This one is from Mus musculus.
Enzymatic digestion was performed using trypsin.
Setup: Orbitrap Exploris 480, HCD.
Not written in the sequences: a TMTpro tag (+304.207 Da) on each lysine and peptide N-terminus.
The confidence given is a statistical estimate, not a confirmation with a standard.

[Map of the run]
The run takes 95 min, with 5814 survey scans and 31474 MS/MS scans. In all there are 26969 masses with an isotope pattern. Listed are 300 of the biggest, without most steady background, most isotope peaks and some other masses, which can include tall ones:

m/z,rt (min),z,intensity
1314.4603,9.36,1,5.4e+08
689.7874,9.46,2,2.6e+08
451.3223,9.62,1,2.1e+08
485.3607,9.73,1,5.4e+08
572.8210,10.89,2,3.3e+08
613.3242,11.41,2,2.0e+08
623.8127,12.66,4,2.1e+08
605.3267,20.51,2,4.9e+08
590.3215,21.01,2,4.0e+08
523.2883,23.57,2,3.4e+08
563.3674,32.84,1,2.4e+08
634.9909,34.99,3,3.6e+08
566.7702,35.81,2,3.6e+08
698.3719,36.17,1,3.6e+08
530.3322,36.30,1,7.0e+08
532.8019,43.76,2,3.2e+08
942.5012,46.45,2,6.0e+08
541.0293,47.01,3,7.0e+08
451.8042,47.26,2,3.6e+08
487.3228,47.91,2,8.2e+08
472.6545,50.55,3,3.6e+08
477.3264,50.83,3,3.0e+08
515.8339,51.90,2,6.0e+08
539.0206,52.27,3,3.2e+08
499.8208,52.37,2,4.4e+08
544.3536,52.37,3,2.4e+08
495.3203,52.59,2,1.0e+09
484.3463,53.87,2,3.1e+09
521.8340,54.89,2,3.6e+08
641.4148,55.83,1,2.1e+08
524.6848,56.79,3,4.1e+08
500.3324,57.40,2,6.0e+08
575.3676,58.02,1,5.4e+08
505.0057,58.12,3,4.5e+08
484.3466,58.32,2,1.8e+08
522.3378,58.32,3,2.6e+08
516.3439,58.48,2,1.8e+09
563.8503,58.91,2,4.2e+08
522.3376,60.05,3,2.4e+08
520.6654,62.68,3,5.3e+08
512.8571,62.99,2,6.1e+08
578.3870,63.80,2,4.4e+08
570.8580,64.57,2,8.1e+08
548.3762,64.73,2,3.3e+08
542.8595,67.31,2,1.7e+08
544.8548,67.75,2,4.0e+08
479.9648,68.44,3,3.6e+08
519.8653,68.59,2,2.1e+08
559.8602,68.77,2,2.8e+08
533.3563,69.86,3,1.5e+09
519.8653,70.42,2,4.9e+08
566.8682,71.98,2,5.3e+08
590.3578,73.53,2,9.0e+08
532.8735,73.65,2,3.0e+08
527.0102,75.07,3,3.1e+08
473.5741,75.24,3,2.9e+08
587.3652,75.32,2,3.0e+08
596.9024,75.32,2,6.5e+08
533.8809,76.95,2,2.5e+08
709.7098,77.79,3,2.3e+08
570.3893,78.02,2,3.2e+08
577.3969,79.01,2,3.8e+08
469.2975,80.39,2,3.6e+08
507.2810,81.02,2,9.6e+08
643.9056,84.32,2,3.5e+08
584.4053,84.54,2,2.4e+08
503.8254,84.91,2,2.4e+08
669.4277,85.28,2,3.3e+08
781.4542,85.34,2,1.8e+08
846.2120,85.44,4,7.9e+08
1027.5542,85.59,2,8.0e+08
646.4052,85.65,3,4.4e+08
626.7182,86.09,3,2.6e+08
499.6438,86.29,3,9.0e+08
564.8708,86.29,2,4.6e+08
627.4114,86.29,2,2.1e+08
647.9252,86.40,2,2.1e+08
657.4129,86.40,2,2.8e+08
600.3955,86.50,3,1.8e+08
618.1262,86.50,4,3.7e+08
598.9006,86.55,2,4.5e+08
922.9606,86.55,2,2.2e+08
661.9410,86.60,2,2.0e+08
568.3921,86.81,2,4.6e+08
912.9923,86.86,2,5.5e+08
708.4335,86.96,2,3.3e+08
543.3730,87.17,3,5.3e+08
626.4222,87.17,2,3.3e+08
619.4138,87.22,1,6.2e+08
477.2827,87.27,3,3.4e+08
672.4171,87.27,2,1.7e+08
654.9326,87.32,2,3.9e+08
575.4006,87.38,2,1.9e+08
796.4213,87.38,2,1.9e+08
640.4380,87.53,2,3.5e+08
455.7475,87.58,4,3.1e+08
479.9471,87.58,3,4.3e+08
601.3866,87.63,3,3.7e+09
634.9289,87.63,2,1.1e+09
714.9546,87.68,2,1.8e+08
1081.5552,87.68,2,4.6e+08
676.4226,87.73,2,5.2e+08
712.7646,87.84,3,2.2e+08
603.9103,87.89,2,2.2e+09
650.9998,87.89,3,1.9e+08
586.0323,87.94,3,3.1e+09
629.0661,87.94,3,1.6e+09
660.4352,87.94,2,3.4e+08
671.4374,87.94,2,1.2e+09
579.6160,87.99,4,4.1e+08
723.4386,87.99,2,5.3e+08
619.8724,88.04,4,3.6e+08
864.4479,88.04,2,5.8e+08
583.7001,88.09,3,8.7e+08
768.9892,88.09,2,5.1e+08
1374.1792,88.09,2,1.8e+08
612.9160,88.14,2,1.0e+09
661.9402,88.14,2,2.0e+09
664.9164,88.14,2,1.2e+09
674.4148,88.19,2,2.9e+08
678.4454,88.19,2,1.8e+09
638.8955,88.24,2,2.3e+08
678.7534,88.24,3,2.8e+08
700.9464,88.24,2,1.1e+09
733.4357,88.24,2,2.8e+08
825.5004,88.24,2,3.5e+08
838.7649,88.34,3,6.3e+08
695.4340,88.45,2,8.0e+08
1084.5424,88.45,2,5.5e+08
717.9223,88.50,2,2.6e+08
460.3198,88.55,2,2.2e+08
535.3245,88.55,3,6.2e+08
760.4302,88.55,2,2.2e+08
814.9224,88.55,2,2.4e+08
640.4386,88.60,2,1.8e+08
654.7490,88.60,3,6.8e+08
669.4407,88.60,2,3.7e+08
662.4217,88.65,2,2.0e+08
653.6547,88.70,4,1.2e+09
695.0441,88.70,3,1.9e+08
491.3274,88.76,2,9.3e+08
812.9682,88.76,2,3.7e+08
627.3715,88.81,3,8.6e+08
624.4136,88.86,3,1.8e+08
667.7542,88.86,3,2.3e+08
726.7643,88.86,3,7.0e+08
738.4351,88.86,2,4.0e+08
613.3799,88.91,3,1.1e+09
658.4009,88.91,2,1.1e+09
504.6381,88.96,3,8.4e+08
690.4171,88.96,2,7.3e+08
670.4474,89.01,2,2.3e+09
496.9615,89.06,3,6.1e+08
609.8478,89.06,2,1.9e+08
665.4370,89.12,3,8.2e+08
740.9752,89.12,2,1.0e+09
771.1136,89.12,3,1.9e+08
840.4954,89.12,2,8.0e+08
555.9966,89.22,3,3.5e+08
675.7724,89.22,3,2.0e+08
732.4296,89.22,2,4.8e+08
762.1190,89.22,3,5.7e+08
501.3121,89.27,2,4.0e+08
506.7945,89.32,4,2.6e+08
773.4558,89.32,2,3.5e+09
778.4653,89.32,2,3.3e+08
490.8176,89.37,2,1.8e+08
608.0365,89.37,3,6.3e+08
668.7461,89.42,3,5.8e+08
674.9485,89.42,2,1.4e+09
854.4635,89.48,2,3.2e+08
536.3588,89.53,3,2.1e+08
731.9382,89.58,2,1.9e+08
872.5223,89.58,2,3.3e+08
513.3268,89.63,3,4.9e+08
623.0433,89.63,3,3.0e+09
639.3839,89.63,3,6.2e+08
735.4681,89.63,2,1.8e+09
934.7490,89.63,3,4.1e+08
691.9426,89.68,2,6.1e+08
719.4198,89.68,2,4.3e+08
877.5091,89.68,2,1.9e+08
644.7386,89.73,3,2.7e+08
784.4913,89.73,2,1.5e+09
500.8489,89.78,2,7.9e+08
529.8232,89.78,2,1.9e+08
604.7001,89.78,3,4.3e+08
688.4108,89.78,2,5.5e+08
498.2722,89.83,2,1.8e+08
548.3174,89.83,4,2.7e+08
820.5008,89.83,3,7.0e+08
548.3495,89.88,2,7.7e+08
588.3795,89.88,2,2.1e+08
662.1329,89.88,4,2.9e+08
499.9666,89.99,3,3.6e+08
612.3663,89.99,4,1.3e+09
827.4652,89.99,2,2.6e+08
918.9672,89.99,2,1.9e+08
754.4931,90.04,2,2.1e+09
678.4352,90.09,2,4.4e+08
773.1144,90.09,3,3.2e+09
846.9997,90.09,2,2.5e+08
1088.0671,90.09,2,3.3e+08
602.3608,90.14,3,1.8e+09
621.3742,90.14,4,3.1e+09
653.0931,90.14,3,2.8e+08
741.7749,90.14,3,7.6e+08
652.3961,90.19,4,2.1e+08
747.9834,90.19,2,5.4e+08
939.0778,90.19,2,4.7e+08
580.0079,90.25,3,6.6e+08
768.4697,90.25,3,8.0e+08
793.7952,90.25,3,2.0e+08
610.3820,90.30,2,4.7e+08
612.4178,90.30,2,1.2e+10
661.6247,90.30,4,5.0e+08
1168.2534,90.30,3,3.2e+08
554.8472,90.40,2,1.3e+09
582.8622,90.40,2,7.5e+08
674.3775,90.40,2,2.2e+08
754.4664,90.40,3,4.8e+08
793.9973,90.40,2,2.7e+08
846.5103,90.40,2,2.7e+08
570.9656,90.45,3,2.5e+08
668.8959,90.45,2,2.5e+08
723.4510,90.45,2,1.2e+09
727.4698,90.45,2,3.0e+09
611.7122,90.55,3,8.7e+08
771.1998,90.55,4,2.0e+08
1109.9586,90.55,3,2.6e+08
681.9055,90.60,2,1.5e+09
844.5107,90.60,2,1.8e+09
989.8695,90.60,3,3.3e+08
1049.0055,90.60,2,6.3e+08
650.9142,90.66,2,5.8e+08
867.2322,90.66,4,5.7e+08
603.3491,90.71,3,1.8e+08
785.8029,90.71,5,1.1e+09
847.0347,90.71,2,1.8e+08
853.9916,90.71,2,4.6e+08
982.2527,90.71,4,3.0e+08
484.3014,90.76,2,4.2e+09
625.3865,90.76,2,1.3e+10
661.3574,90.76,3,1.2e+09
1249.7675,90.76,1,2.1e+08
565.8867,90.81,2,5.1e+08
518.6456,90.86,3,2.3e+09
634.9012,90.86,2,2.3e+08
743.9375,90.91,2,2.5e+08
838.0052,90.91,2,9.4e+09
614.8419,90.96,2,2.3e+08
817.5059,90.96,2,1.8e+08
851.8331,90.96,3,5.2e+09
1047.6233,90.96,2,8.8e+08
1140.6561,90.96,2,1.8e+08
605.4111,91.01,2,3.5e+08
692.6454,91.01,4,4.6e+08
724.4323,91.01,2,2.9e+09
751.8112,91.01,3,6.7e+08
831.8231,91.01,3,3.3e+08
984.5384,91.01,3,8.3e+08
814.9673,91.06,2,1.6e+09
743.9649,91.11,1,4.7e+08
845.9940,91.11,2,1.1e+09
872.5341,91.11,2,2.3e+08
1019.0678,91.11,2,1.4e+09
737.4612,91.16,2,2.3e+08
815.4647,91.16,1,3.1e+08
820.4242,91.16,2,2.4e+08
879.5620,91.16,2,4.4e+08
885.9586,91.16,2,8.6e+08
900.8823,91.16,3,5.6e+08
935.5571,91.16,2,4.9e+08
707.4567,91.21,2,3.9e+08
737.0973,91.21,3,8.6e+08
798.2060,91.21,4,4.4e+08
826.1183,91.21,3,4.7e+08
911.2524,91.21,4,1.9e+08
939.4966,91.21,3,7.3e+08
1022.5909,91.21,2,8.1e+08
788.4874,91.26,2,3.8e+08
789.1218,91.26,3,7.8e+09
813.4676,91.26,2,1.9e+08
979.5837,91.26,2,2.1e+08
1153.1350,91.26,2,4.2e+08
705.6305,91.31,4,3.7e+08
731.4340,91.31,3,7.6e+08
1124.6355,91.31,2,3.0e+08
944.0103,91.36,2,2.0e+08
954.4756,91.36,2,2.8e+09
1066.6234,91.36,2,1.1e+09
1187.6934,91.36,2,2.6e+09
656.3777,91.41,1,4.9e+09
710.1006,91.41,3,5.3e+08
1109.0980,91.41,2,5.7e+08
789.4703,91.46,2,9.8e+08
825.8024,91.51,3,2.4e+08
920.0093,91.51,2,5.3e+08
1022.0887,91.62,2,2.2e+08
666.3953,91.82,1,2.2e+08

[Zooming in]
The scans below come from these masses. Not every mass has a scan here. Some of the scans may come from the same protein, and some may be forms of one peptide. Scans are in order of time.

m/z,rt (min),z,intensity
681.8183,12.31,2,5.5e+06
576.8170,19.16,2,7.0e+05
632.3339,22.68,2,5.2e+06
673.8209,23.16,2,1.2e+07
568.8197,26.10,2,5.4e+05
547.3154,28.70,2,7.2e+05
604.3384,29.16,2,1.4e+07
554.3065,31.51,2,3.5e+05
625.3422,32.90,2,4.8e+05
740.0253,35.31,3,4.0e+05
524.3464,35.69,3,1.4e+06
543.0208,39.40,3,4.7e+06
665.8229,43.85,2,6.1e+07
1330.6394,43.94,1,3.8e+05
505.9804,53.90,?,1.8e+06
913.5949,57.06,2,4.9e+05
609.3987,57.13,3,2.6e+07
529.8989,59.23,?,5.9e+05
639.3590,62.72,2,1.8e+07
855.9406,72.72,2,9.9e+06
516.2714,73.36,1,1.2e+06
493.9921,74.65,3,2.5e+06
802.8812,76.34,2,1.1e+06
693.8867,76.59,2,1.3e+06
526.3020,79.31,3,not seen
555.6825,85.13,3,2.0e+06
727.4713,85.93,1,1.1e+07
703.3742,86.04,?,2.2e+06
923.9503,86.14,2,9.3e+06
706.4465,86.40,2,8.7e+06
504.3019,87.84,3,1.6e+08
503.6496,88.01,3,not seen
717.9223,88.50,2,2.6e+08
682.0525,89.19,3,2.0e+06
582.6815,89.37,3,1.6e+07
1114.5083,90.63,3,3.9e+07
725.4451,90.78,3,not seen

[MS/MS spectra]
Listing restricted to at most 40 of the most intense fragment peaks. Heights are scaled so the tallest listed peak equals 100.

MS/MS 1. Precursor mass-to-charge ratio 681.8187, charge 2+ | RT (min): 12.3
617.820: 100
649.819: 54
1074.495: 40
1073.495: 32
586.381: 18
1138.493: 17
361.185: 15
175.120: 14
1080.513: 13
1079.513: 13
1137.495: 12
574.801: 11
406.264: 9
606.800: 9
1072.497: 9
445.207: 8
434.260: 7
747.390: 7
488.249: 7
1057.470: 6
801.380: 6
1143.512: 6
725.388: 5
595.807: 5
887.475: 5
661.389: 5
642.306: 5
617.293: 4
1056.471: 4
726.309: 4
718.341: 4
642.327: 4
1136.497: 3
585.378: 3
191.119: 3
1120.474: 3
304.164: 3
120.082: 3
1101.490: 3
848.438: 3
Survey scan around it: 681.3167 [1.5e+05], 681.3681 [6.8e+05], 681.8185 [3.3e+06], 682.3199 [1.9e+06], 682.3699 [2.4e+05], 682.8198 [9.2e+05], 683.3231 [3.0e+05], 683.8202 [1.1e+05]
Ion assignments:
ion	m/z
y1	175.120
y2	304.164
b1	434.260
y4-CH4SO	488.249
y5-CH4SO	617.293
y6-CH4SO	718.341
b4-CH4SO	747.390
a1	406.264
parent-CH4SO²⁺	649.819
Matches:
1. EM(ox)TETM(ox)ER	0.90
From: Unconventional myosin-Va (Myo5a, Q99104)

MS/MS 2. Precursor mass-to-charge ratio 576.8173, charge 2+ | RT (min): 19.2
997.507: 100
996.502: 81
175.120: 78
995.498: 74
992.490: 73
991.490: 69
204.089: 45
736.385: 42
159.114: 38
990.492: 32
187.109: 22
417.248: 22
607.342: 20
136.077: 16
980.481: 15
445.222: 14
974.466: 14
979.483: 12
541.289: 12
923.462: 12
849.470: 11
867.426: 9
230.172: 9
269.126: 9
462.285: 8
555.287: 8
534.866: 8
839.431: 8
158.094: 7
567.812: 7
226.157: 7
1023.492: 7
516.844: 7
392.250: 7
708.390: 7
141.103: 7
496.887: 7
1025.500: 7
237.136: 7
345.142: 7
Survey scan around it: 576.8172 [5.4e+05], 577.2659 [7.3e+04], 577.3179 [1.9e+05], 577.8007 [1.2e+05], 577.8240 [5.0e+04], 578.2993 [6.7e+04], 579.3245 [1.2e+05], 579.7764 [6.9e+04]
Ion assignments:
ion	m/z
y1	175.120
y3	417.248
b1	392.250
b3	607.342
b4	736.385
b5	849.470
y1-NH3	158.094
a4	708.390
parent-H2O²⁺	567.812
int(SQE)	345.142
Matches:
1. SSQELER	0.95
From: Integrin beta-2 (Itgb2, P11835)

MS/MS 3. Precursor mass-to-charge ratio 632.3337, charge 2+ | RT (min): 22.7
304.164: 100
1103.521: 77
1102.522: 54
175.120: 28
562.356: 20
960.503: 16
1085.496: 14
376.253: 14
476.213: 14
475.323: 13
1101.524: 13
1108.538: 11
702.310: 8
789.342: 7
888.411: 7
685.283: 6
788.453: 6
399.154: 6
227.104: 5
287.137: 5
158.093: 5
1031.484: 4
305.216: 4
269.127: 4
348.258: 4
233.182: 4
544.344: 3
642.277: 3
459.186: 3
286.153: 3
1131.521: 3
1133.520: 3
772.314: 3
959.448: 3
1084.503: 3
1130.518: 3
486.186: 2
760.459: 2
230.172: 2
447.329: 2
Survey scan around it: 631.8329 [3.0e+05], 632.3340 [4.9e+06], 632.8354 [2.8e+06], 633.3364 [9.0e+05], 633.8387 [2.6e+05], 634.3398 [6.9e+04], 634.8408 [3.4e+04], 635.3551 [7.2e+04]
Ion assignments:
ion	m/z
y1	175.120
y2	304.164
y4	476.213
y6	702.310
y7	789.342
y8	888.411
b1	376.253
b2	475.323
b3	562.356
b5	788.453
b7	960.503
y1-NH3	158.093
y2-H2O	286.153
y2-NH3	287.137
y4-NH3	459.186
y6-NH3	685.283
y7-NH3	772.314
b3-H2O	544.344
a1	348.258
a2	447.329
a5	760.459
int(PE)	227.104
int(PEGD)	399.154
intact tag	305.216
Matches:
1. AVSPEGDER	0.99
From: Rho GTPase-activating protein 32 (Arhgap32, Q811P8)

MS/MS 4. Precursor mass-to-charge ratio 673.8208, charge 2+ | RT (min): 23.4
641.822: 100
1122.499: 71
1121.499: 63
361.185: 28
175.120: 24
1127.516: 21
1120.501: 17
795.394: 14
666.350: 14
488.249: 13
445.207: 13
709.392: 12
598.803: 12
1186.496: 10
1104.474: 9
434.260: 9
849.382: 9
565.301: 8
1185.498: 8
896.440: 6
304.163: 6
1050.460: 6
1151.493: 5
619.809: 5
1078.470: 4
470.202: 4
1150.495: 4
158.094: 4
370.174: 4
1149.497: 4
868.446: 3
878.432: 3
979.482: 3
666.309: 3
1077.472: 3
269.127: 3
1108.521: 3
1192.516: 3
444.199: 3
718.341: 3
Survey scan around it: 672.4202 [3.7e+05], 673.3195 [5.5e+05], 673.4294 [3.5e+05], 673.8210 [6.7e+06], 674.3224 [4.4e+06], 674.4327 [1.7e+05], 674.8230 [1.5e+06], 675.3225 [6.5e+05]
Relative to scan 1, this peptide measures about 16.00 Da lighter. Recurring here: scan 1's b1, y1 and y2.
Ion assignments:
ion	m/z
y1	175.120
y2	304.163
b1	434.260
b2	565.301
b3	666.350
b4	795.394
b5	896.440
y1-NH3	158.094
y4-CH4SO	488.249
y6-CH4SO	718.341
y7-CH4SO	849.382
b5-H2O	878.432
b6-CH4SO	979.482
b7-CH4SO	1108.521
a5	868.446
parent-CH4SO²⁺	641.822
Matches:
1. EMTETM(ox)ER	0.99
From: Unconventional myosin-Va (Myo5a, Q99104)

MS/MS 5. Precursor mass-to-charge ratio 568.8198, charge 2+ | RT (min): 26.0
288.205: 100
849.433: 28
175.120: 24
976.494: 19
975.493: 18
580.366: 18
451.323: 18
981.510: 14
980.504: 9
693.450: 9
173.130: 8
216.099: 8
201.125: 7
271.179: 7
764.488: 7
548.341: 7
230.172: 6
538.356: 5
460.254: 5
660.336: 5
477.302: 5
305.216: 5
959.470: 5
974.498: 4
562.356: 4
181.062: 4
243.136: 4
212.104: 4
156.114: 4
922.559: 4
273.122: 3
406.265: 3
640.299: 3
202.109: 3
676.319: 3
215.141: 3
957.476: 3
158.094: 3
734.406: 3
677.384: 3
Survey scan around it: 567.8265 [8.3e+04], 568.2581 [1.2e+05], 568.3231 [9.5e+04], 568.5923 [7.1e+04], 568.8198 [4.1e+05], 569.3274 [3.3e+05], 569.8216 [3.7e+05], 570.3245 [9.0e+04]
Ion assignments:
ion	m/z
y1	175.120
y2	288.205
y4	460.254
y6	660.336
b1	406.265
b2	477.302
b3	548.341
b4	677.384
b5	734.406
b6	849.433
y1-NH3	158.094
y2-NH3	271.179
intact tag	305.216
Matches:
1. TAAEGDIR	0.99
From: Cytospin-A (Specc1l, Q2KN98)

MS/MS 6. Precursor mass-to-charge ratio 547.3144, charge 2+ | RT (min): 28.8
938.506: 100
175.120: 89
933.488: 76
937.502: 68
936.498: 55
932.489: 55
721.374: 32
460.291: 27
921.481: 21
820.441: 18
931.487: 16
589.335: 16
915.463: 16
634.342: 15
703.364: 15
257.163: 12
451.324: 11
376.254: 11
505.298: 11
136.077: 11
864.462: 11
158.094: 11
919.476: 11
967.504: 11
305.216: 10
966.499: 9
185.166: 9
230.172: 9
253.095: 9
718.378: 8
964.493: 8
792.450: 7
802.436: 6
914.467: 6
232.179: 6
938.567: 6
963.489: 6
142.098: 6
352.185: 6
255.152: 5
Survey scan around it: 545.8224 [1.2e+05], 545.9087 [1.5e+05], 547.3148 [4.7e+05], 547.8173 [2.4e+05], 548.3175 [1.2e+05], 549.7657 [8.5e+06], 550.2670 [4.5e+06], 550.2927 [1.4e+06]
Ion assignments:
ion	m/z
y1	175.120
y4	460.291
y5	589.335
y6	718.378
b1	376.254
b2	505.298
b3	634.342
b4	721.374
b5	820.441
y1-NH3	158.094
y2-NH3	257.163
b4-H2O	703.364
b5-H2O	802.436
a5	792.450
intact tag	305.216
Matches:
1. AEESVVR	0.99
From: Protein dispatched homolog 2 (Disp2, Q8CIP5)

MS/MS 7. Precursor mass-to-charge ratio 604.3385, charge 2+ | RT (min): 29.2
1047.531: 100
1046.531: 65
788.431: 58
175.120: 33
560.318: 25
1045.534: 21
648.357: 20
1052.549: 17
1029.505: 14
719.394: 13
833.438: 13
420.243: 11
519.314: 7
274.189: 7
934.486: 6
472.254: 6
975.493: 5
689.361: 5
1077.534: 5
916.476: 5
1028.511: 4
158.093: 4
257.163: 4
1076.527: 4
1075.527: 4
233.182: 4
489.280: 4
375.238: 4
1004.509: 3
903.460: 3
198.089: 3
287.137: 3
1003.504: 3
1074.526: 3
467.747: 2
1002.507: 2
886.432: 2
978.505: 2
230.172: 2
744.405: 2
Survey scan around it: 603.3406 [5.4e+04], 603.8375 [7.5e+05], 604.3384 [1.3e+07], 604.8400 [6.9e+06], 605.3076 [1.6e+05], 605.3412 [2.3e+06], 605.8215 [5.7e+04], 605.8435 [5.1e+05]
Ion assignments:
ion	m/z
y1	175.120
y2	274.189
y3	375.238
y4	489.280
y5	560.318
y6	689.361
y7	788.431
b1	420.243
b2	519.314
b3	648.357
b4	719.394
b5	833.438
b6	934.486
y1-NH3	158.093
y2-NH3	257.163
y4-NH3	472.254
b6-H2O	916.476
int(ANT)	287.137
Matches:
1. DVEANTVR	0.99
From: Rap guanine nucleotide exchange factor 4 (Rapgef4, Q9EQZ6)

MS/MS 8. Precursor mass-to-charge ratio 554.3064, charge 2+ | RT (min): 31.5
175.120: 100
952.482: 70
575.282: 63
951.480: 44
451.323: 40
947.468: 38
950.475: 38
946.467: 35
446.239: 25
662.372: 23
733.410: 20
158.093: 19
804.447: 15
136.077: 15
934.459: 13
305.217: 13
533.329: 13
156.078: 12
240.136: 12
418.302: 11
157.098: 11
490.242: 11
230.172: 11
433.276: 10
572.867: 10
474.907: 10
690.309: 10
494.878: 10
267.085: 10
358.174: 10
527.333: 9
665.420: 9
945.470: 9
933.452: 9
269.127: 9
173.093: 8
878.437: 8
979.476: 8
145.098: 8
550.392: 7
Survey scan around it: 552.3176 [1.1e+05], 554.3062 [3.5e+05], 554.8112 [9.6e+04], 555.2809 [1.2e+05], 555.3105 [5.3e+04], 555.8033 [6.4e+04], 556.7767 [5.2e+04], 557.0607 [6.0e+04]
Ion assignments:
ion	m/z
y1	175.120
y4	446.239
y5	575.282
y6	690.309
b1	418.302
b2	533.329
b3	662.372
b4	733.410
b5	804.447
y1-NH3	158.093
y3-NH3	358.174
intact tag	305.217
Matches:
1. IDEAAER	0.50
2. LDEAAER	0.50
The I/L forms fit the peaks equally well.
From: CEP295 N-terminal-like protein (Cep295nl, Q497N6) (or a close relative)

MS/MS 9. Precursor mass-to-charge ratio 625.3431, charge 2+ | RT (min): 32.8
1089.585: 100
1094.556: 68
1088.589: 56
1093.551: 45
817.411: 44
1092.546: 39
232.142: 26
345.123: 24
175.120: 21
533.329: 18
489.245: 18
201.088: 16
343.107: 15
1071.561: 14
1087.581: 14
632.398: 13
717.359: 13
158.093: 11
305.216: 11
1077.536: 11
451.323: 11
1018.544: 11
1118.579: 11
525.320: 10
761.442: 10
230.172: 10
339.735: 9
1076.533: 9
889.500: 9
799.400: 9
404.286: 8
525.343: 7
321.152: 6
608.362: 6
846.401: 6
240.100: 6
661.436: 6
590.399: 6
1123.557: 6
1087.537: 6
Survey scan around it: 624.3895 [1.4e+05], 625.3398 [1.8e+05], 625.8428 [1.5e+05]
Ion assignments:
ion	m/z
y1	175.120
y2	232.142
y4	489.245
y6	717.359
y7	846.401
b1	404.286
b2	533.329
b3	632.398
b4	761.442
b5	889.500
b6	1018.544
y1-NH3	158.093
intact tag	305.216
Matches:
1. VEVEQEGR	0.99
From: Fc receptor-like S, scavenger receptor (Fcrl2, Q91YK7)

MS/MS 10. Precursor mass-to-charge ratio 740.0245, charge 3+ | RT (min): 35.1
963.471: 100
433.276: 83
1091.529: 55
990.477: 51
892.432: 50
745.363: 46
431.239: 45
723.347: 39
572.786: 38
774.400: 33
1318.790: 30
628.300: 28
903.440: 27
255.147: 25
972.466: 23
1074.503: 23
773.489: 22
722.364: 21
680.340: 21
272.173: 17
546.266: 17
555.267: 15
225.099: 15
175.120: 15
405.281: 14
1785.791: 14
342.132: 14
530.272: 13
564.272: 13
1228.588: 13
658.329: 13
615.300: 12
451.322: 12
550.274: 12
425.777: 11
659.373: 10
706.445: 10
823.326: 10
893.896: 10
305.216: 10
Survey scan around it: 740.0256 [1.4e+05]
Ion assignments:
ion	m/z
y1	175.120
y2	272.173
y5	530.272
y6	658.329
y7	745.363
y8	892.432
y9	963.471
y10	1091.529
y10²⁺	546.266
y11	1228.588
y16	1785.791
b1	433.276
b3	659.373
b4	774.400
b5	903.440
b6	990.477
b7²⁺	564.272
b8²⁺	628.300
y2-NH3	255.147
y10-NH3	1074.503
b6-H2O	972.466
b7-H2O²⁺	555.267
a1	405.281
int(SH)	225.099
int(PED)	342.132
intact tag	305.216
Matches:
1. QPEDESHQAFSQNGSPR	0.99
From: Membrane-associated guanylate kinase, WW and PDZ domain-containing protein 3 (Magi3, Q9EQJ9)

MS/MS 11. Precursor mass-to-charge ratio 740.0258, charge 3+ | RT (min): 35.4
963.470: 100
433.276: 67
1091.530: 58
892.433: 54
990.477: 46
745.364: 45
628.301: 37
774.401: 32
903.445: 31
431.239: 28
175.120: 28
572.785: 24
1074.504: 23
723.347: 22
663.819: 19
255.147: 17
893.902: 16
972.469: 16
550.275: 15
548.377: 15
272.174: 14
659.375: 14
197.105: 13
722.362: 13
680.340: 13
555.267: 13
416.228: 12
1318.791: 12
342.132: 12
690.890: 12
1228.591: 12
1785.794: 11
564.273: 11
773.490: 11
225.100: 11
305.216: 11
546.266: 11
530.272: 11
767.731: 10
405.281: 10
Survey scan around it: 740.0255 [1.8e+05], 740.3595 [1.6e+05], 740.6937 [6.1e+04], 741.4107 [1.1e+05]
Same precursor as scan 10 and at about the same time. The peaks in common include that scan's y5, y7, y8, y9, y10, y10²⁺, y11 and y16.
Ion assignments:
ion	m/z
y1	175.120
y2	272.174
y4	416.228
y5	530.272
y7	745.364
y8	892.433
y9	963.470
y10	1091.530
y10²⁺	546.266
y11	1228.591
y16	1785.794
b1	433.276
b3	659.375
b4	774.401
b5	903.445
b6	990.477
b7²⁺	564.273
b8²⁺	628.301
b9²⁺	663.819
y2-NH3	255.147
y10-NH3	1074.504
b6-H2O	972.469
b7-H2O²⁺	555.267
a1	405.281
int(SH-CO)	197.105
int(SH)	225.100
int(PED)	342.132
intact tag	305.216
Matches:
1. QPEDESHQAFSQNGSPR	0.99
From: Membrane-associated guanylate kinase, WW and PDZ domain-containing protein 3 (Magi3, Q9EQJ9)

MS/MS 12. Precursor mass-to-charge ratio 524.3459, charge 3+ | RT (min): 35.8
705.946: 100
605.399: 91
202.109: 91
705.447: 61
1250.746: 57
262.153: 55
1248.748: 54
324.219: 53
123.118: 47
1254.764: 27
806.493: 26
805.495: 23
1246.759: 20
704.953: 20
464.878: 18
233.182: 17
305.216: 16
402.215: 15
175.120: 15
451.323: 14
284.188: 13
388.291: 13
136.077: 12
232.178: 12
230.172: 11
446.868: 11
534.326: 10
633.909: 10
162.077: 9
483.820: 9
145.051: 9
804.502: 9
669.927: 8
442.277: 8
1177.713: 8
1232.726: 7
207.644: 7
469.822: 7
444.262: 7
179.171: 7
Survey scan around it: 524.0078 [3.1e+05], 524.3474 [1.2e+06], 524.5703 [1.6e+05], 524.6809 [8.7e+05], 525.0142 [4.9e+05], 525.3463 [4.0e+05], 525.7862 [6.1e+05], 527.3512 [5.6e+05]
Ion assignments:
ion	m/z
y1	451.323
y3	605.399
b3	534.326
b4²⁺	483.820
intact tag	305.216
Matches:
1. GATKPGK	0.85
From: Pumilio homolog 3 (Pum3, Q8BKS9)

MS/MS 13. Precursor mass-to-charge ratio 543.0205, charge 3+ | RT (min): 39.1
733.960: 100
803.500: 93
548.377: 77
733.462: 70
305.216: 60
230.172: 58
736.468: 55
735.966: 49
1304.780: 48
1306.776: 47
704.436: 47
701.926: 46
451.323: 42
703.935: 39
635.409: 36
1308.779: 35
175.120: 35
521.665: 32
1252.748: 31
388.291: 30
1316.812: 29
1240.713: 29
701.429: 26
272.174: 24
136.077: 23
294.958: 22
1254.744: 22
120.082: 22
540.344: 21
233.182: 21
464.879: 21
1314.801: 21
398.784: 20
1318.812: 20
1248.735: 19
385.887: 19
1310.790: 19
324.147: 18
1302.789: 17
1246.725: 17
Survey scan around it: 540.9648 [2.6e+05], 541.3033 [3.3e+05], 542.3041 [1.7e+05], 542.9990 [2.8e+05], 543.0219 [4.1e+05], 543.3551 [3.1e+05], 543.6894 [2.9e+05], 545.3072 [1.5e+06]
Ion assignments:
ion	m/z
y1	451.323
y2	548.377
y3	635.409
y5	803.500
b5²⁺	540.344
intact tag	305.216
Matches:
1. SKPASPK	0.98
From: Microtubule-associated serine/threonine-protein kinase 1 (Mast1, Q9R1L5)

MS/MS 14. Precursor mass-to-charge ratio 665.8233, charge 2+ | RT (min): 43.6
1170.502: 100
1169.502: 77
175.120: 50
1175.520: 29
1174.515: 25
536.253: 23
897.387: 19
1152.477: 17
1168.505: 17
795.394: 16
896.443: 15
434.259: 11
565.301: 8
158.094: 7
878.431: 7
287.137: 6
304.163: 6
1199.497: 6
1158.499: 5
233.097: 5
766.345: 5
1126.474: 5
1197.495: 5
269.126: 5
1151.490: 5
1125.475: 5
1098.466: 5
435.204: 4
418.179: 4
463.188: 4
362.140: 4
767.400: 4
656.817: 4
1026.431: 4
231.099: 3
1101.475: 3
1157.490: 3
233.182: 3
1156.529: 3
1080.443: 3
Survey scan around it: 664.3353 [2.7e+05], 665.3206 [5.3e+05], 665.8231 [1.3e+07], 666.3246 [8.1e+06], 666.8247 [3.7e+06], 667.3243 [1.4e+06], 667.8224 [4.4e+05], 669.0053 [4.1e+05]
Relative to scan 4, this peptide measures about 15.99 Da lighter. Recurring here: that scan's b1, b2, b4, b5, y1 and y2.
Ion assignments:
ion	m/z
y1	175.120
y2	304.163
y3	435.204
y4	536.253
y6	766.345
y7	897.387
b1	434.259
b2	565.301
b4	795.394
b5	896.443
b7	1156.529
y1-NH3	158.094
y2-NH3	287.137
y3-NH3	418.179
b5-H2O	878.431
a4	767.400
parent-H2O²⁺	656.817
int(MTE)	362.140
int(MTET)	463.188
Matches:
1. EMTETMER	0.99
From: Unconventional myosin-Va (Myo5a, Q99104)

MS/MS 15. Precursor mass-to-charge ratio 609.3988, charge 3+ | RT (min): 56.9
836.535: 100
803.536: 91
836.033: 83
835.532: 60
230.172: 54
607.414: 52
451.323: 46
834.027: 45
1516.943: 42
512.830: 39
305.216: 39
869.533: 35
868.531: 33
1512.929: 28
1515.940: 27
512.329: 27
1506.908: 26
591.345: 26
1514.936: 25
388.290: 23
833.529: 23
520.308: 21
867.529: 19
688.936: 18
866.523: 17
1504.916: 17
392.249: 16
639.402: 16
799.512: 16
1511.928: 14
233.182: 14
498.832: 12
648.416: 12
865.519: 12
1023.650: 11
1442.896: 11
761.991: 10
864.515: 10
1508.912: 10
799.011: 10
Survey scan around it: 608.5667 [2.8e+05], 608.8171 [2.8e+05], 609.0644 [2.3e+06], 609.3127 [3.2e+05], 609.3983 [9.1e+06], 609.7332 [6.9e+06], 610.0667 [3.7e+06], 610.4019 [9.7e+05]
Ion assignments:
ion	m/z
y1	451.323
y3	607.414
y5	803.536
b1	392.249
b2	520.308
b3	591.345
b4	1023.650
b4²⁺	512.329
intact tag	305.216
Matches:
1. SQAKPVGVK	0.99
From: Activator of 90 kDa heat shock protein ATPase homolog 1 (Ahsa1, Q8BK64)

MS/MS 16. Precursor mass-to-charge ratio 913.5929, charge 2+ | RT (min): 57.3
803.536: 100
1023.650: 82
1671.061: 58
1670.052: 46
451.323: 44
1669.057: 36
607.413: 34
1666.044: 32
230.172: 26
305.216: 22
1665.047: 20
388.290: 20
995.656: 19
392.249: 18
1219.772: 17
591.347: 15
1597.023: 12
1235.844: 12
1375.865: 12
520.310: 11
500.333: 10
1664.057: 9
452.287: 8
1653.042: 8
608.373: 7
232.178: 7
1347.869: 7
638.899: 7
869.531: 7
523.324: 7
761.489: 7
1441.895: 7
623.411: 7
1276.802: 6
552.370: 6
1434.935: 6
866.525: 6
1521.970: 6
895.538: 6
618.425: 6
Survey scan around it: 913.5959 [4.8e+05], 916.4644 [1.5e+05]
Same neutral mass as scan 15, in a different charge state and at about the same time. Shared peaks include scan 15's b1, b2, b3, b4, y1, y3 and y5.
Ion assignments:
ion	m/z
y1	451.323
y3	607.413
y5	803.536
y6	1235.844
y6²⁺	618.425
y8	1434.935
b1	392.249
b2	520.310
b3	591.347
b4	1023.650
b6	1219.772
b7	1276.802
b7²⁺	638.899
b8	1375.865
a4	995.656
a8	1347.869
intact tag	305.216
Matches:
1. SQAKPVGVK	0.99
From: Activator of 90 kDa heat shock protein ATPase homolog 1 (Ahsa1, Q8BK64)

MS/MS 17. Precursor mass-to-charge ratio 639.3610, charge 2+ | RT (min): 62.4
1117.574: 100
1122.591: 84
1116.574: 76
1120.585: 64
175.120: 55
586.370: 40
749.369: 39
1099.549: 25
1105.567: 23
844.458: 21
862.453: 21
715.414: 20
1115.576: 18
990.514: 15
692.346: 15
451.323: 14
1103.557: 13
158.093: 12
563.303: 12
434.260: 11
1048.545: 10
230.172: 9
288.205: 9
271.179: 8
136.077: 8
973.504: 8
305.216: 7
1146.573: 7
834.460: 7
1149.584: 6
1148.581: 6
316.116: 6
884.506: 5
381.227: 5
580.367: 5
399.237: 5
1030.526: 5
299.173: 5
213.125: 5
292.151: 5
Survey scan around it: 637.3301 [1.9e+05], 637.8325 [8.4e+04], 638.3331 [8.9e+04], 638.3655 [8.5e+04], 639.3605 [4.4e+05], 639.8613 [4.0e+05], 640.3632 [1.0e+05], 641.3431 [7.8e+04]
Ion assignments:
ion	m/z
y1	175.120
y2	288.205
y5	586.370
y6	715.414
y7	844.458
b1	434.260
b2	563.303
b3	692.346
b4	749.369
b5	862.453
b6	990.514
y1-NH3	158.093
y2-NH3	271.179
y3-NH3	399.237
a5	834.460
int(GLQ)	299.173
int(EEG)	316.116
intact tag	305.216
Matches:
1. EEEGLQLR	0.50
2. EEEGIQLR	0.50
The I/L forms fit the peaks equally well.
From: Importin subunit alpha-5 (Kpna1, Q60960) (or a close relative)

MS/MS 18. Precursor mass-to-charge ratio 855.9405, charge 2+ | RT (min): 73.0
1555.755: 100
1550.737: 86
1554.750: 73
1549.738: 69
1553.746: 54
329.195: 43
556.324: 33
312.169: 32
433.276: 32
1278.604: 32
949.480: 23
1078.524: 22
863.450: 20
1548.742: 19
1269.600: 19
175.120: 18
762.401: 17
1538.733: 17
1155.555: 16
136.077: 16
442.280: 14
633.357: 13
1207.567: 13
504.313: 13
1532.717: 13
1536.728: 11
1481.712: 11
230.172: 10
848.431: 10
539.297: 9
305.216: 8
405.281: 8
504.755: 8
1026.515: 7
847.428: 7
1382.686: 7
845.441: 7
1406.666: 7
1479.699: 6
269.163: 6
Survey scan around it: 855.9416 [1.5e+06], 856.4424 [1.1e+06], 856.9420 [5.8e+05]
Ion assignments:
ion	m/z
y1	175.120
y3	329.195
y4	442.280
y5	556.324
y7	848.431
y8	949.480
y9	1078.524
y10	1207.567
y11	1278.604
b1	433.276
b2	504.313
b3	633.357
b4	762.401
b5	863.450
b6	1026.515
b7	1155.555
b8	1269.600
b9	1382.686
y3-NH3	312.169
y5-NH3	539.297
b5-H2O	845.441
a1	405.281
parent-NH3²⁺	847.428
Imm-Y	136.077
intact tag	305.216
Matches:
1. QAEETYENIPGR	0.99
From: Importin-5 (Ipo5, Q8BKC5)

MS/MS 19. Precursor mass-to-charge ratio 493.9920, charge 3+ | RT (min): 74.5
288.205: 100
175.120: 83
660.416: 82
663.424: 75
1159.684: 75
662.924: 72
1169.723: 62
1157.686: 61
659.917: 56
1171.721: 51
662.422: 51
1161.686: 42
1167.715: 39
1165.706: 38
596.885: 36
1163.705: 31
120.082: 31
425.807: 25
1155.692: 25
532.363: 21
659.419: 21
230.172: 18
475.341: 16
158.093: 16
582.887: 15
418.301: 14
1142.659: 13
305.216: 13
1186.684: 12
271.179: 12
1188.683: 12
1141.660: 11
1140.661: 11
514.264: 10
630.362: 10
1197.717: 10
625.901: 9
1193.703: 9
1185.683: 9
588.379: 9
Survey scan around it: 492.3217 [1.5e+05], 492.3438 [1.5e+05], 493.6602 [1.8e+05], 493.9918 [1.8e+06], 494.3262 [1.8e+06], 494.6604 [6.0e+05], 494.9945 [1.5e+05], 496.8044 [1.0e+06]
Ion assignments:
ion	m/z
y1	175.120
y2	288.205
y5	630.362
b1	418.301
b2²⁺	425.807
b3²⁺	475.341
b4²⁺	532.363
b5²⁺	596.885
y1-NH3	158.093
y2-NH3	271.179
y4-NH3	514.264
intact tag	305.216
Matches:
1. LKVNELR	0.99
From: Heterogeneous nuclear ribonucleoprotein U-like protein 1 (Hnrnpul1, Q8VDM6)

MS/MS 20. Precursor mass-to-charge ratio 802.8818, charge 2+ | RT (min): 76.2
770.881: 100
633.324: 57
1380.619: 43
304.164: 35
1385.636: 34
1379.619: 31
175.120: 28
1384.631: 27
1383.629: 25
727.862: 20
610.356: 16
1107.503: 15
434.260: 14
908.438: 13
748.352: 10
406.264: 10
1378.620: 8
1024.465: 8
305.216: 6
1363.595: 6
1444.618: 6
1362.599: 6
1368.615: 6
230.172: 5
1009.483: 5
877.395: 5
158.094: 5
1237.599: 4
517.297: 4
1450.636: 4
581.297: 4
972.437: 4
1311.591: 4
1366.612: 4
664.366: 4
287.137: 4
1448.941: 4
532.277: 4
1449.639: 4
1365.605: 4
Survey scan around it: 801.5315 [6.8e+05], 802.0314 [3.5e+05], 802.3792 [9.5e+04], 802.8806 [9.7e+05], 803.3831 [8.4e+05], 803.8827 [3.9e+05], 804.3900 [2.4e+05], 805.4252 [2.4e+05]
Ion assignments:
ion	m/z
y1	175.120
y2	304.164
y4	532.277
y5	633.324
y6	748.352
y7	877.395
y8	1024.465
b1	434.260
b2	581.297
b5	972.437
y1-NH3	158.094
y2-NH3	287.137
y9-CH4SO	1107.503
b2-CH4SO	517.297
b3-CH4SO	664.366
b5-CH4SO	908.438
b6-CH4SO	1009.483
b8-CH4SO	1237.599
a1	406.264
parent-CH4SO²⁺	770.881
intact tag	305.216
Matches:
1. EM(ox)FEDTVEER	0.99
From: Histone-binding protein RBBP7 (Rbbp7, Q60973)

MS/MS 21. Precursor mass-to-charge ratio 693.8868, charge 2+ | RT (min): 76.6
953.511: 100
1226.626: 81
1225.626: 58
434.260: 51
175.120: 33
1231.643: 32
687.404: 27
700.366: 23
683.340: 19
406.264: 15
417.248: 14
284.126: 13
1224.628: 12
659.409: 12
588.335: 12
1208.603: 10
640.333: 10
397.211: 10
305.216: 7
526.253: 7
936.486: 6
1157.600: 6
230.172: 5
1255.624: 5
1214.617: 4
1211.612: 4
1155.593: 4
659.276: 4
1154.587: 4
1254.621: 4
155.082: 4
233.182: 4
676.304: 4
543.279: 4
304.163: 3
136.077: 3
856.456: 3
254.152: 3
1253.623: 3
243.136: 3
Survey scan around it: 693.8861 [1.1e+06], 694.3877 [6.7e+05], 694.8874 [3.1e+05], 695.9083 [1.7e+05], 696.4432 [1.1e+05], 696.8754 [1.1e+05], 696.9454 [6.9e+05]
Ion assignments:
ion	m/z
y1	175.120
y2	304.163
y3	417.248
y6	700.366
y8	856.456
y9	953.511
b1	434.260
b3	588.335
b4	687.404
y6-NH3	683.340
y9-NH3	936.486
a1	406.264
a4	659.409
int(PG)	155.082
int(EL)	243.136
int(PGV)	254.152
int(PGE)	284.126
int(PGEL)	397.211
int(PGELE)	526.253
intact tag	305.216
Matches:
1. EPGVPGELER	0.99
From: Isoform 2 of Myosin-14 (Myh14, Q6URW6-2) (or a close relative)

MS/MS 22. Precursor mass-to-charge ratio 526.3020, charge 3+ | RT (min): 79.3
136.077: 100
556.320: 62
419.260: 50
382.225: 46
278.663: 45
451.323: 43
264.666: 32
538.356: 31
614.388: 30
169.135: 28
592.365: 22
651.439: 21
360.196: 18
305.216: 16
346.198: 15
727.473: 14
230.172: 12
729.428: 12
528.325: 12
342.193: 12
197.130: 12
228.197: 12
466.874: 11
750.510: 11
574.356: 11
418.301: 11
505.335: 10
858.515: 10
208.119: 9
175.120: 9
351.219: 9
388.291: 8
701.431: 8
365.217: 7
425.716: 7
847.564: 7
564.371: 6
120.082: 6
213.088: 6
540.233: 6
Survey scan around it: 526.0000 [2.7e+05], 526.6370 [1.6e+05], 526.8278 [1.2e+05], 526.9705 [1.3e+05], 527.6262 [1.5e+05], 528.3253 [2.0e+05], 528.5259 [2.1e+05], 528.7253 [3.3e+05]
Ion assignments:
ion	m/z
y1	451.323
y2	614.388
y3	727.473
y4	858.515
b1	419.260
b2	556.320
b2²⁺	278.663
b3²⁺	360.196
b4²⁺	425.716
a2	528.325
Imm-Y	136.077
intact tag	305.216
Matches:
1. NHYMLYK	0.99
From: Integrin beta-5 (Itgb5, O70309)
Apparently also in the isolation window: LSSHPVLSK, charge 3, m/z 526.00; its peaks: b2 505.335, y2 538.356, b3 592.365, y3 651.439, b4 729.428, y4 750.510, y5 847.564

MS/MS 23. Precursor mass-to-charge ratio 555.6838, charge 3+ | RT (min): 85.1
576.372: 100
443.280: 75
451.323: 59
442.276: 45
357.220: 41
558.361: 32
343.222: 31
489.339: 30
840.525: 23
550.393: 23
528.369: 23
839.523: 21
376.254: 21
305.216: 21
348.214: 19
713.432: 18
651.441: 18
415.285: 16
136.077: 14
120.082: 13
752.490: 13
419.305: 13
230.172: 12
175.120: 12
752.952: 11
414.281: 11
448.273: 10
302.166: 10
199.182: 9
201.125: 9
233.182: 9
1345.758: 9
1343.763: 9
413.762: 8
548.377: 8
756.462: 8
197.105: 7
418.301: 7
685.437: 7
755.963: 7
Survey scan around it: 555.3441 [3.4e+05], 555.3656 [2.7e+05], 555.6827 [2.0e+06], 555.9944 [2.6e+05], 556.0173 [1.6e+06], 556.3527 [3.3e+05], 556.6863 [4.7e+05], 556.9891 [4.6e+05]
Ion assignments:
ion	m/z
y1	451.323
y2	550.393
y3	651.441
y4	752.490
y5	839.523
b1	376.254
b2	489.339
b3	576.372
b4	713.432
b4²⁺	357.220
b5²⁺	413.762
b3-H2O	558.361
b4-H2O²⁺	348.214
b6-H2O²⁺	448.273
a3	548.377
a4	685.437
int(LS)	201.125
intact tag	305.216
Matches:
1. ALSHLSTTVK	0.99
From: Rap guanine nucleotide exchange factor 4 (Rapgef4, Q9EQZ6)

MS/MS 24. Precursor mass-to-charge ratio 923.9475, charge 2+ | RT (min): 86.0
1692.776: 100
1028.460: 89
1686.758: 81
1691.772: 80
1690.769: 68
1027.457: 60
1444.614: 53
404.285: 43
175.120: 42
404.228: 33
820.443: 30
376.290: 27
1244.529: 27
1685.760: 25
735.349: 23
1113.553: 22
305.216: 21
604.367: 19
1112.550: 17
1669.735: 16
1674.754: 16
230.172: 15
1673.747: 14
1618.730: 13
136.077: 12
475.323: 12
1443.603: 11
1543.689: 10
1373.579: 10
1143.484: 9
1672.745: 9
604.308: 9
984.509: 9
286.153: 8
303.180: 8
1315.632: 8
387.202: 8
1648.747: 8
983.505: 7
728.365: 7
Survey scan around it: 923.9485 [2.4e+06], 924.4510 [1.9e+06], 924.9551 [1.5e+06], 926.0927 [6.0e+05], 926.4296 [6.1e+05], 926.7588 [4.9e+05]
Ion assignments:
ion	m/z
y1	175.120
y2	303.180
y3	404.228
y5	604.308
y6	735.349
y8	1027.457
y12	1443.603
b1	404.285
b2	475.323
b3	604.367
b5	820.443
b6	983.505
b7	1112.550
y2-NH3	286.153
y3-NH3	387.202
a1	376.290
Imm-Y	136.077
intact tag	305.216
b6 M+1	984.509
b7 M+1	1113.553
Matches:
1. VAETDYEMAETQR	0.99
From: Neurofibromin PH domain-containing protein (Nf1, Q3TYD2)

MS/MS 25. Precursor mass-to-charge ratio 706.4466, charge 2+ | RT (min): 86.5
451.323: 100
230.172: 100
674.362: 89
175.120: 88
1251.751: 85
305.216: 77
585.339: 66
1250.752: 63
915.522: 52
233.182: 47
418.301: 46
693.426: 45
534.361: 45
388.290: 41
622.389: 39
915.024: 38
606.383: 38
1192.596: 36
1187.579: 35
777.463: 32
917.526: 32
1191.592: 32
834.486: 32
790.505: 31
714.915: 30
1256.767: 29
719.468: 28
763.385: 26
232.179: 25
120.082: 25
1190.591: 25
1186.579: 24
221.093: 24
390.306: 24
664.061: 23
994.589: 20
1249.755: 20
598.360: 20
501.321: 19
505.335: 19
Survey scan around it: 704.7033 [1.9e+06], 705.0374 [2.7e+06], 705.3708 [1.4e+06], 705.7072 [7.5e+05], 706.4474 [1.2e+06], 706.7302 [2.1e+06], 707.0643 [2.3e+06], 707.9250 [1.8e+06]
Ion assignments:
ion	m/z
y1	451.323
y3	622.389
y4	693.426
y7	994.589
b1	418.301
b2	505.335
b3	606.383
b4	719.468
b5	790.505
a1	390.306
intact tag	305.216
Matches:
1. LSTIAGNK	0.99
From: Rho GTPase-activating protein 32 (Arhgap32, Q811P8)

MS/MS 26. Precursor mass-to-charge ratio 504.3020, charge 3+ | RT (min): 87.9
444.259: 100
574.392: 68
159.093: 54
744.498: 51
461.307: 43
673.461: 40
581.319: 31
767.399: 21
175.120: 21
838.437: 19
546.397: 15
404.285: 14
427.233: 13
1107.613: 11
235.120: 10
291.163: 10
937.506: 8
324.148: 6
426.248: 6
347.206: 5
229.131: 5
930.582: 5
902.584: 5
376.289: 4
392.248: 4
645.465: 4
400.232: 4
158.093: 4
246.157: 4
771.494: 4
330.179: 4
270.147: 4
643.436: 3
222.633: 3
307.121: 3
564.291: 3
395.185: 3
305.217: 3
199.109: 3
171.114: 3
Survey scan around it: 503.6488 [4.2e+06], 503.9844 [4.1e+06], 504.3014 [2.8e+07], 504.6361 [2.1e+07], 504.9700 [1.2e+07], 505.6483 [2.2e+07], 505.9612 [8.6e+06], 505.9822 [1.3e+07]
Ion assignments:
ion	m/z
y1	175.120
y2	246.157
y3	347.206
y4	444.259
y4²⁺	222.633
y5	581.319
y5²⁺	291.163
y6	767.399
y7	838.437
y8	937.506
y10	1107.613
b1	404.285
b2	461.307
b3	574.392
b4	673.461
b5	744.498
b6	930.582
y1-NH3	158.093
y2-NH3	229.131
y3-NH3	330.179
y4-H2O	426.248
y4-NH3	427.233
y5-NH3	564.291
a1	376.289
a3	546.397
a4	645.465
a6	902.584
int(GI)	171.114
int(PT)	199.109
int(HP)	235.120
int(PTA)	270.147
int(WH)	324.148
int(AWH)	395.185
Imm-W	159.093
intact tag	305.217
Matches:
1. VGIVAWHPTAR	0.99
From: Coronin-1C (Coro1c, Q9WUM4)

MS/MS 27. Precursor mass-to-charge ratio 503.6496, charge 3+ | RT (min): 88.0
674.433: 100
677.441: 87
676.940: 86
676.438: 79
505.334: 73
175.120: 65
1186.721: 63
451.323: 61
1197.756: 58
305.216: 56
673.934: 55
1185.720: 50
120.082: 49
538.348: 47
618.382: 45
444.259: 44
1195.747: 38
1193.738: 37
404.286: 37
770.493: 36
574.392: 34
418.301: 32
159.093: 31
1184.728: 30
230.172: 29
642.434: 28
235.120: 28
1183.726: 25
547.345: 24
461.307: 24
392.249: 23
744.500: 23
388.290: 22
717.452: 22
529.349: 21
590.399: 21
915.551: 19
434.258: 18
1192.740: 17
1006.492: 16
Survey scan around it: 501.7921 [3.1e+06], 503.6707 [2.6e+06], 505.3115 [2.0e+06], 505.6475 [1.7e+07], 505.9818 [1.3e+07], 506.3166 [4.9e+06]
Ion assignments:
ion	m/z
y1	175.120
y4	529.349
y5	642.434
y6	770.493
b1	392.249
b2	505.334
b5²⁺	434.258
b7²⁺	547.345
a3	574.392
intact tag	305.216
Matches:
1. SLPHQLLLQR	0.99
From: SH3 and multiple ankyrin repeat domains protein 3 (Shank3, Q4ACU6)

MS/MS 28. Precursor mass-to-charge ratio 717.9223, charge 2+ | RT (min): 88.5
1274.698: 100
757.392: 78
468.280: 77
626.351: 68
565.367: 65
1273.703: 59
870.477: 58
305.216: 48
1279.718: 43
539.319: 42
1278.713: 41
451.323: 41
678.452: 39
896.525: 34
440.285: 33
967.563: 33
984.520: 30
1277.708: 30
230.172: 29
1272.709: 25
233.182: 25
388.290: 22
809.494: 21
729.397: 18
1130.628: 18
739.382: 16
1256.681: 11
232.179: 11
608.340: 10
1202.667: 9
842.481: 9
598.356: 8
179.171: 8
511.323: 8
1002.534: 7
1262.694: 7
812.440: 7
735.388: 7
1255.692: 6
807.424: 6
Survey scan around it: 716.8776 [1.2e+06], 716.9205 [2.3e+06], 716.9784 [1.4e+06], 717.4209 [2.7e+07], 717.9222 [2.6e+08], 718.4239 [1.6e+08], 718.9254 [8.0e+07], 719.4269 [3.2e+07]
Ion assignments:
ion	m/z
y1	451.323
y2	565.367
y3	678.452
y4	809.494
y5	896.525
y6	967.563
b1	468.280
b2	539.319
b3	626.351
b4	757.392
b5	870.477
b6	984.520
b3-H2O	608.340
b4-H2O	739.382
a1	440.285
a2	511.323
a3	598.356
a4	729.397
a5	842.481
intact tag	305.216
Matches:
1. YASMINK	0.99
From: NADH dehydrogenase [ubiquinone] 1 alpha subcomplex subunit 3 (Ndufa3, Q9CQ91)

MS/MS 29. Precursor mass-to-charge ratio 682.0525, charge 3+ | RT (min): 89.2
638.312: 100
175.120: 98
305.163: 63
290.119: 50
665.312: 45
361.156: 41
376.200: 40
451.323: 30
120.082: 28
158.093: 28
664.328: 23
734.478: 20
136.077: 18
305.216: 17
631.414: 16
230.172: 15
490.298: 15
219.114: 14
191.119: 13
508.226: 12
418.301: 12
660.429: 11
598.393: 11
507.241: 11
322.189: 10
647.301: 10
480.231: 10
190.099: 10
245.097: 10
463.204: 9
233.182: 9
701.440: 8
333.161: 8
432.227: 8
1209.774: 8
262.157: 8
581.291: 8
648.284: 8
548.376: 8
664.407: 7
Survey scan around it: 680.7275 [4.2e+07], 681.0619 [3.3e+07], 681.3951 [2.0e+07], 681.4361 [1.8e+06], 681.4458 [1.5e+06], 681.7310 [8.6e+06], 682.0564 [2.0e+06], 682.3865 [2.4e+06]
Ion assignments: no assignments
Matches: no peptide assigned

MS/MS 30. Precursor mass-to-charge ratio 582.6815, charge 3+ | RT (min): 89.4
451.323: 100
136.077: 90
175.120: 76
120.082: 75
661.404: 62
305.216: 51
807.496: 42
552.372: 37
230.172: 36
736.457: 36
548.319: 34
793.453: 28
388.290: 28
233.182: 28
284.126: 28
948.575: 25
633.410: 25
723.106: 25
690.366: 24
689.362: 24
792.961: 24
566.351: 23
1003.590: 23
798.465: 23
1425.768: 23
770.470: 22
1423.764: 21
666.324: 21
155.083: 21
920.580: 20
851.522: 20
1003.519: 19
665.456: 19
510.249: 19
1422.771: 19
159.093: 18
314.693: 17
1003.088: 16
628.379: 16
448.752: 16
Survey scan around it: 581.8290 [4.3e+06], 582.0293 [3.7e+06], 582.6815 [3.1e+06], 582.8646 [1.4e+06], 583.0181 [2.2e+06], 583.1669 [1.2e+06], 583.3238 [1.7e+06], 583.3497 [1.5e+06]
Ion assignments:
ion	m/z
y1	451.323
y2	552.372
y3	665.456
y5	851.522
y6	948.575
y9²⁺	628.379
b2	548.319
b3	661.404
b4	798.465
a3	633.410
a4	770.470
int(PGE)	284.126
Imm-W	159.093
intact tag	305.216
Matches:
1. WGLHPGELTK	0.99
From: Retinoic acid-induced protein 1 (Rai1, Q61818)

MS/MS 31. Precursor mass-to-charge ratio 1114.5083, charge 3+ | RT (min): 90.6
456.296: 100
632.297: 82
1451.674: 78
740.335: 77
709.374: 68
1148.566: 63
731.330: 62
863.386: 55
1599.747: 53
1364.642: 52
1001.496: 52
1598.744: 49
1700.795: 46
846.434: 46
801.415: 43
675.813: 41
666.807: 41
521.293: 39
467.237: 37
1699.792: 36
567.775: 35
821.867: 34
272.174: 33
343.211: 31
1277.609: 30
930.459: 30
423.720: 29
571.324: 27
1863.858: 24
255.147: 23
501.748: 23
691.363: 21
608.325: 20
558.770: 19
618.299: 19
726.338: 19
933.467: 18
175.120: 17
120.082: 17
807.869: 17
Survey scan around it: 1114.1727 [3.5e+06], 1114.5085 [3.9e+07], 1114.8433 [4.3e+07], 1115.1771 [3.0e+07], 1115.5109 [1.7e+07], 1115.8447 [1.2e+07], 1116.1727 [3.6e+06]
Ion assignments:
ion	m/z
y1	175.120
y2	272.174
y3	343.211
y4	456.296
y5	571.324
y7	801.415
y8	930.459
y9	1001.496
y10	1148.566
y11	1277.609
y12	1364.642
y13	1451.674
y13²⁺	726.338
y14	1598.744
y15	1699.792
b2	521.293
b3	608.325
b4	709.374
b5	846.434
b5²⁺	423.720
b6	933.467
b6²⁺	467.237
b8²⁺	567.775
b9²⁺	632.297
b10²⁺	675.813
b11²⁺	740.335
b12²⁺	821.867
y2-NH3	255.147
b4-H2O	691.363
b7-H2O²⁺	501.748
b8-H2O²⁺	558.770
b10-H2O²⁺	666.807
b11-H2O²⁺	731.330
b13-H2O²⁺	863.386
Imm-F	120.082
y14 M+1	1599.747
y15 M+1	1700.795
Matches:
1. TDSTHSSNESEYTFSSEFAETEDIAPR	0.99
From: Unconventional myosin-Va (Myo5a, Q99104)

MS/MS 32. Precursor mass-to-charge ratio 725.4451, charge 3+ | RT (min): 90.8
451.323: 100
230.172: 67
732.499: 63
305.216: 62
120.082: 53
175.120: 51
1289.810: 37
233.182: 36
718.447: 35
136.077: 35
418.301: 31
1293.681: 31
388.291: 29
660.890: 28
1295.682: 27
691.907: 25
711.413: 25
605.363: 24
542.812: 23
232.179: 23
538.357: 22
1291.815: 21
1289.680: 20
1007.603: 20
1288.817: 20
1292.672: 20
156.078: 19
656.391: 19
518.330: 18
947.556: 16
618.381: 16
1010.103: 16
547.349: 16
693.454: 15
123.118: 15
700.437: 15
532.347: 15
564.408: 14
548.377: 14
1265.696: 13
Ion assignments:
ion	m/z
y1	451.323
y3	693.454
b2	532.347
b4²⁺	547.349
b6²⁺	656.391
b7²⁺	691.907
intact tag	305.216
Matches:
1. NLKESMAVLEK	0.95
From: Calcium-binding protein 39 (Cab39, Q06138)

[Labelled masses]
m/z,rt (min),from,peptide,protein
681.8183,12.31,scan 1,EM(ox)TETM(ox)ER,Myo5a
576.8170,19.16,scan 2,SSQELER,Itgb2
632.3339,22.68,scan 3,AVSPEGDER,Arhgap32
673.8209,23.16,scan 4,EMTETM(ox)ER,Myo5a
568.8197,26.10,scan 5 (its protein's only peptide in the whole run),TAAEGDIR,Specc1l (rests on one peptide)
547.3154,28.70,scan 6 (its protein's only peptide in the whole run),AEESVVR,Disp2 (rests on one peptide)
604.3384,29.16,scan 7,DVEANTVR,Rapgef4
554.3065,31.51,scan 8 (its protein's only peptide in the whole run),IDEAAER (I or L uncertain),Cep295nl (or a close relative) (rests on one peptide)
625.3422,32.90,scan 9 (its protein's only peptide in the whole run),VEVEQEGR,Fcrl2 (rests on one peptide)
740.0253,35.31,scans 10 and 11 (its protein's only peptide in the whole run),QPEDESHQAFSQNGSPR,Magi3 (rests on one peptide)
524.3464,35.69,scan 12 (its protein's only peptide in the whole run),GATKPGK,Pum3 (rests on one peptide)
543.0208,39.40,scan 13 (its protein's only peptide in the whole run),SKPASPK,Mast1 (rests on one peptide)
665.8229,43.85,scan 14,EMTETMER,Myo5a
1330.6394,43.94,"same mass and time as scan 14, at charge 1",EMTETMER,Myo5a
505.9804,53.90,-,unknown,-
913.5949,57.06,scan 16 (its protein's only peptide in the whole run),SQAKPVGVK,Ahsa1 (rests on one peptide)
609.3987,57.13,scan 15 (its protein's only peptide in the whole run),SQAKPVGVK,Ahsa1 (rests on one peptide)
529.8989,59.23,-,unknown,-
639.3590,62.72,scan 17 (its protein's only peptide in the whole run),EEEGLQLR (I or L uncertain),Kpna1 (or a close relative) (rests on one peptide)
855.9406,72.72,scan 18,QAEETYENIPGR,Ipo5
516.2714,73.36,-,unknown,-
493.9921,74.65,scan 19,LKVNELR,Hnrnpul1
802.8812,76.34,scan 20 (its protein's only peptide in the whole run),EM(ox)FEDTVEER,Rbbp7 (rests on one peptide)
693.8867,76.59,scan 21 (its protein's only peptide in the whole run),EPGVPGELER,Myh14 (or a close relative) (rests on one peptide)
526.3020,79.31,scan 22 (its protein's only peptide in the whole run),NHYMLYK,Itgb5 (rests on one peptide)
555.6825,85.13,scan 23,ALSHLSTTVK,Rapgef4
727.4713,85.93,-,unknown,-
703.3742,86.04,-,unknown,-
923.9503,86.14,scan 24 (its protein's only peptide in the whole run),VAETDYEMAETQR,Nf1 (rests on one peptide)
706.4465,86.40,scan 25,LSTIAGNK,Arhgap32
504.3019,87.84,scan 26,VGIVAWHPTAR,Coro1c
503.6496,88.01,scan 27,SLPHQLLLQR,Shank3
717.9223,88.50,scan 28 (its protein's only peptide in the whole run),YASMINK,Ndufa3 (rests on one peptide)
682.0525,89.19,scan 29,unknown,-
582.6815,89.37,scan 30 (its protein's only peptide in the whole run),WGLHPGELTK,Rai1 (rests on one peptide)
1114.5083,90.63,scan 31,TDSTHSSNESEYTFSSEFAETEDIAPR,Myo5a
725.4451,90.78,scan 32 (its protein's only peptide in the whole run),NLKESMAVLEK,Cab39 (rests on one peptide)

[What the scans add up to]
- Scans 1, 4, 14 and 31: 2 peptides of Unconventional myosin-Va (Myo5a, Q99104). These scans cover residues 1051-1058 and 1113-1139 of its 1853 residues.
- Scans 3 and 25: 2 peptides of Rho GTPase-activating protein 32 (Arhgap32, Q811P8). These scans cover residues 222-229 and 1821-1829 of its 2089 residues.
- Scans 7 and 23: 2 peptides of Rap guanine nucleotide exchange factor 4 (Rapgef4, Q9EQZ6). These scans cover residues 356-365 and 459-466 of its 1011 residues.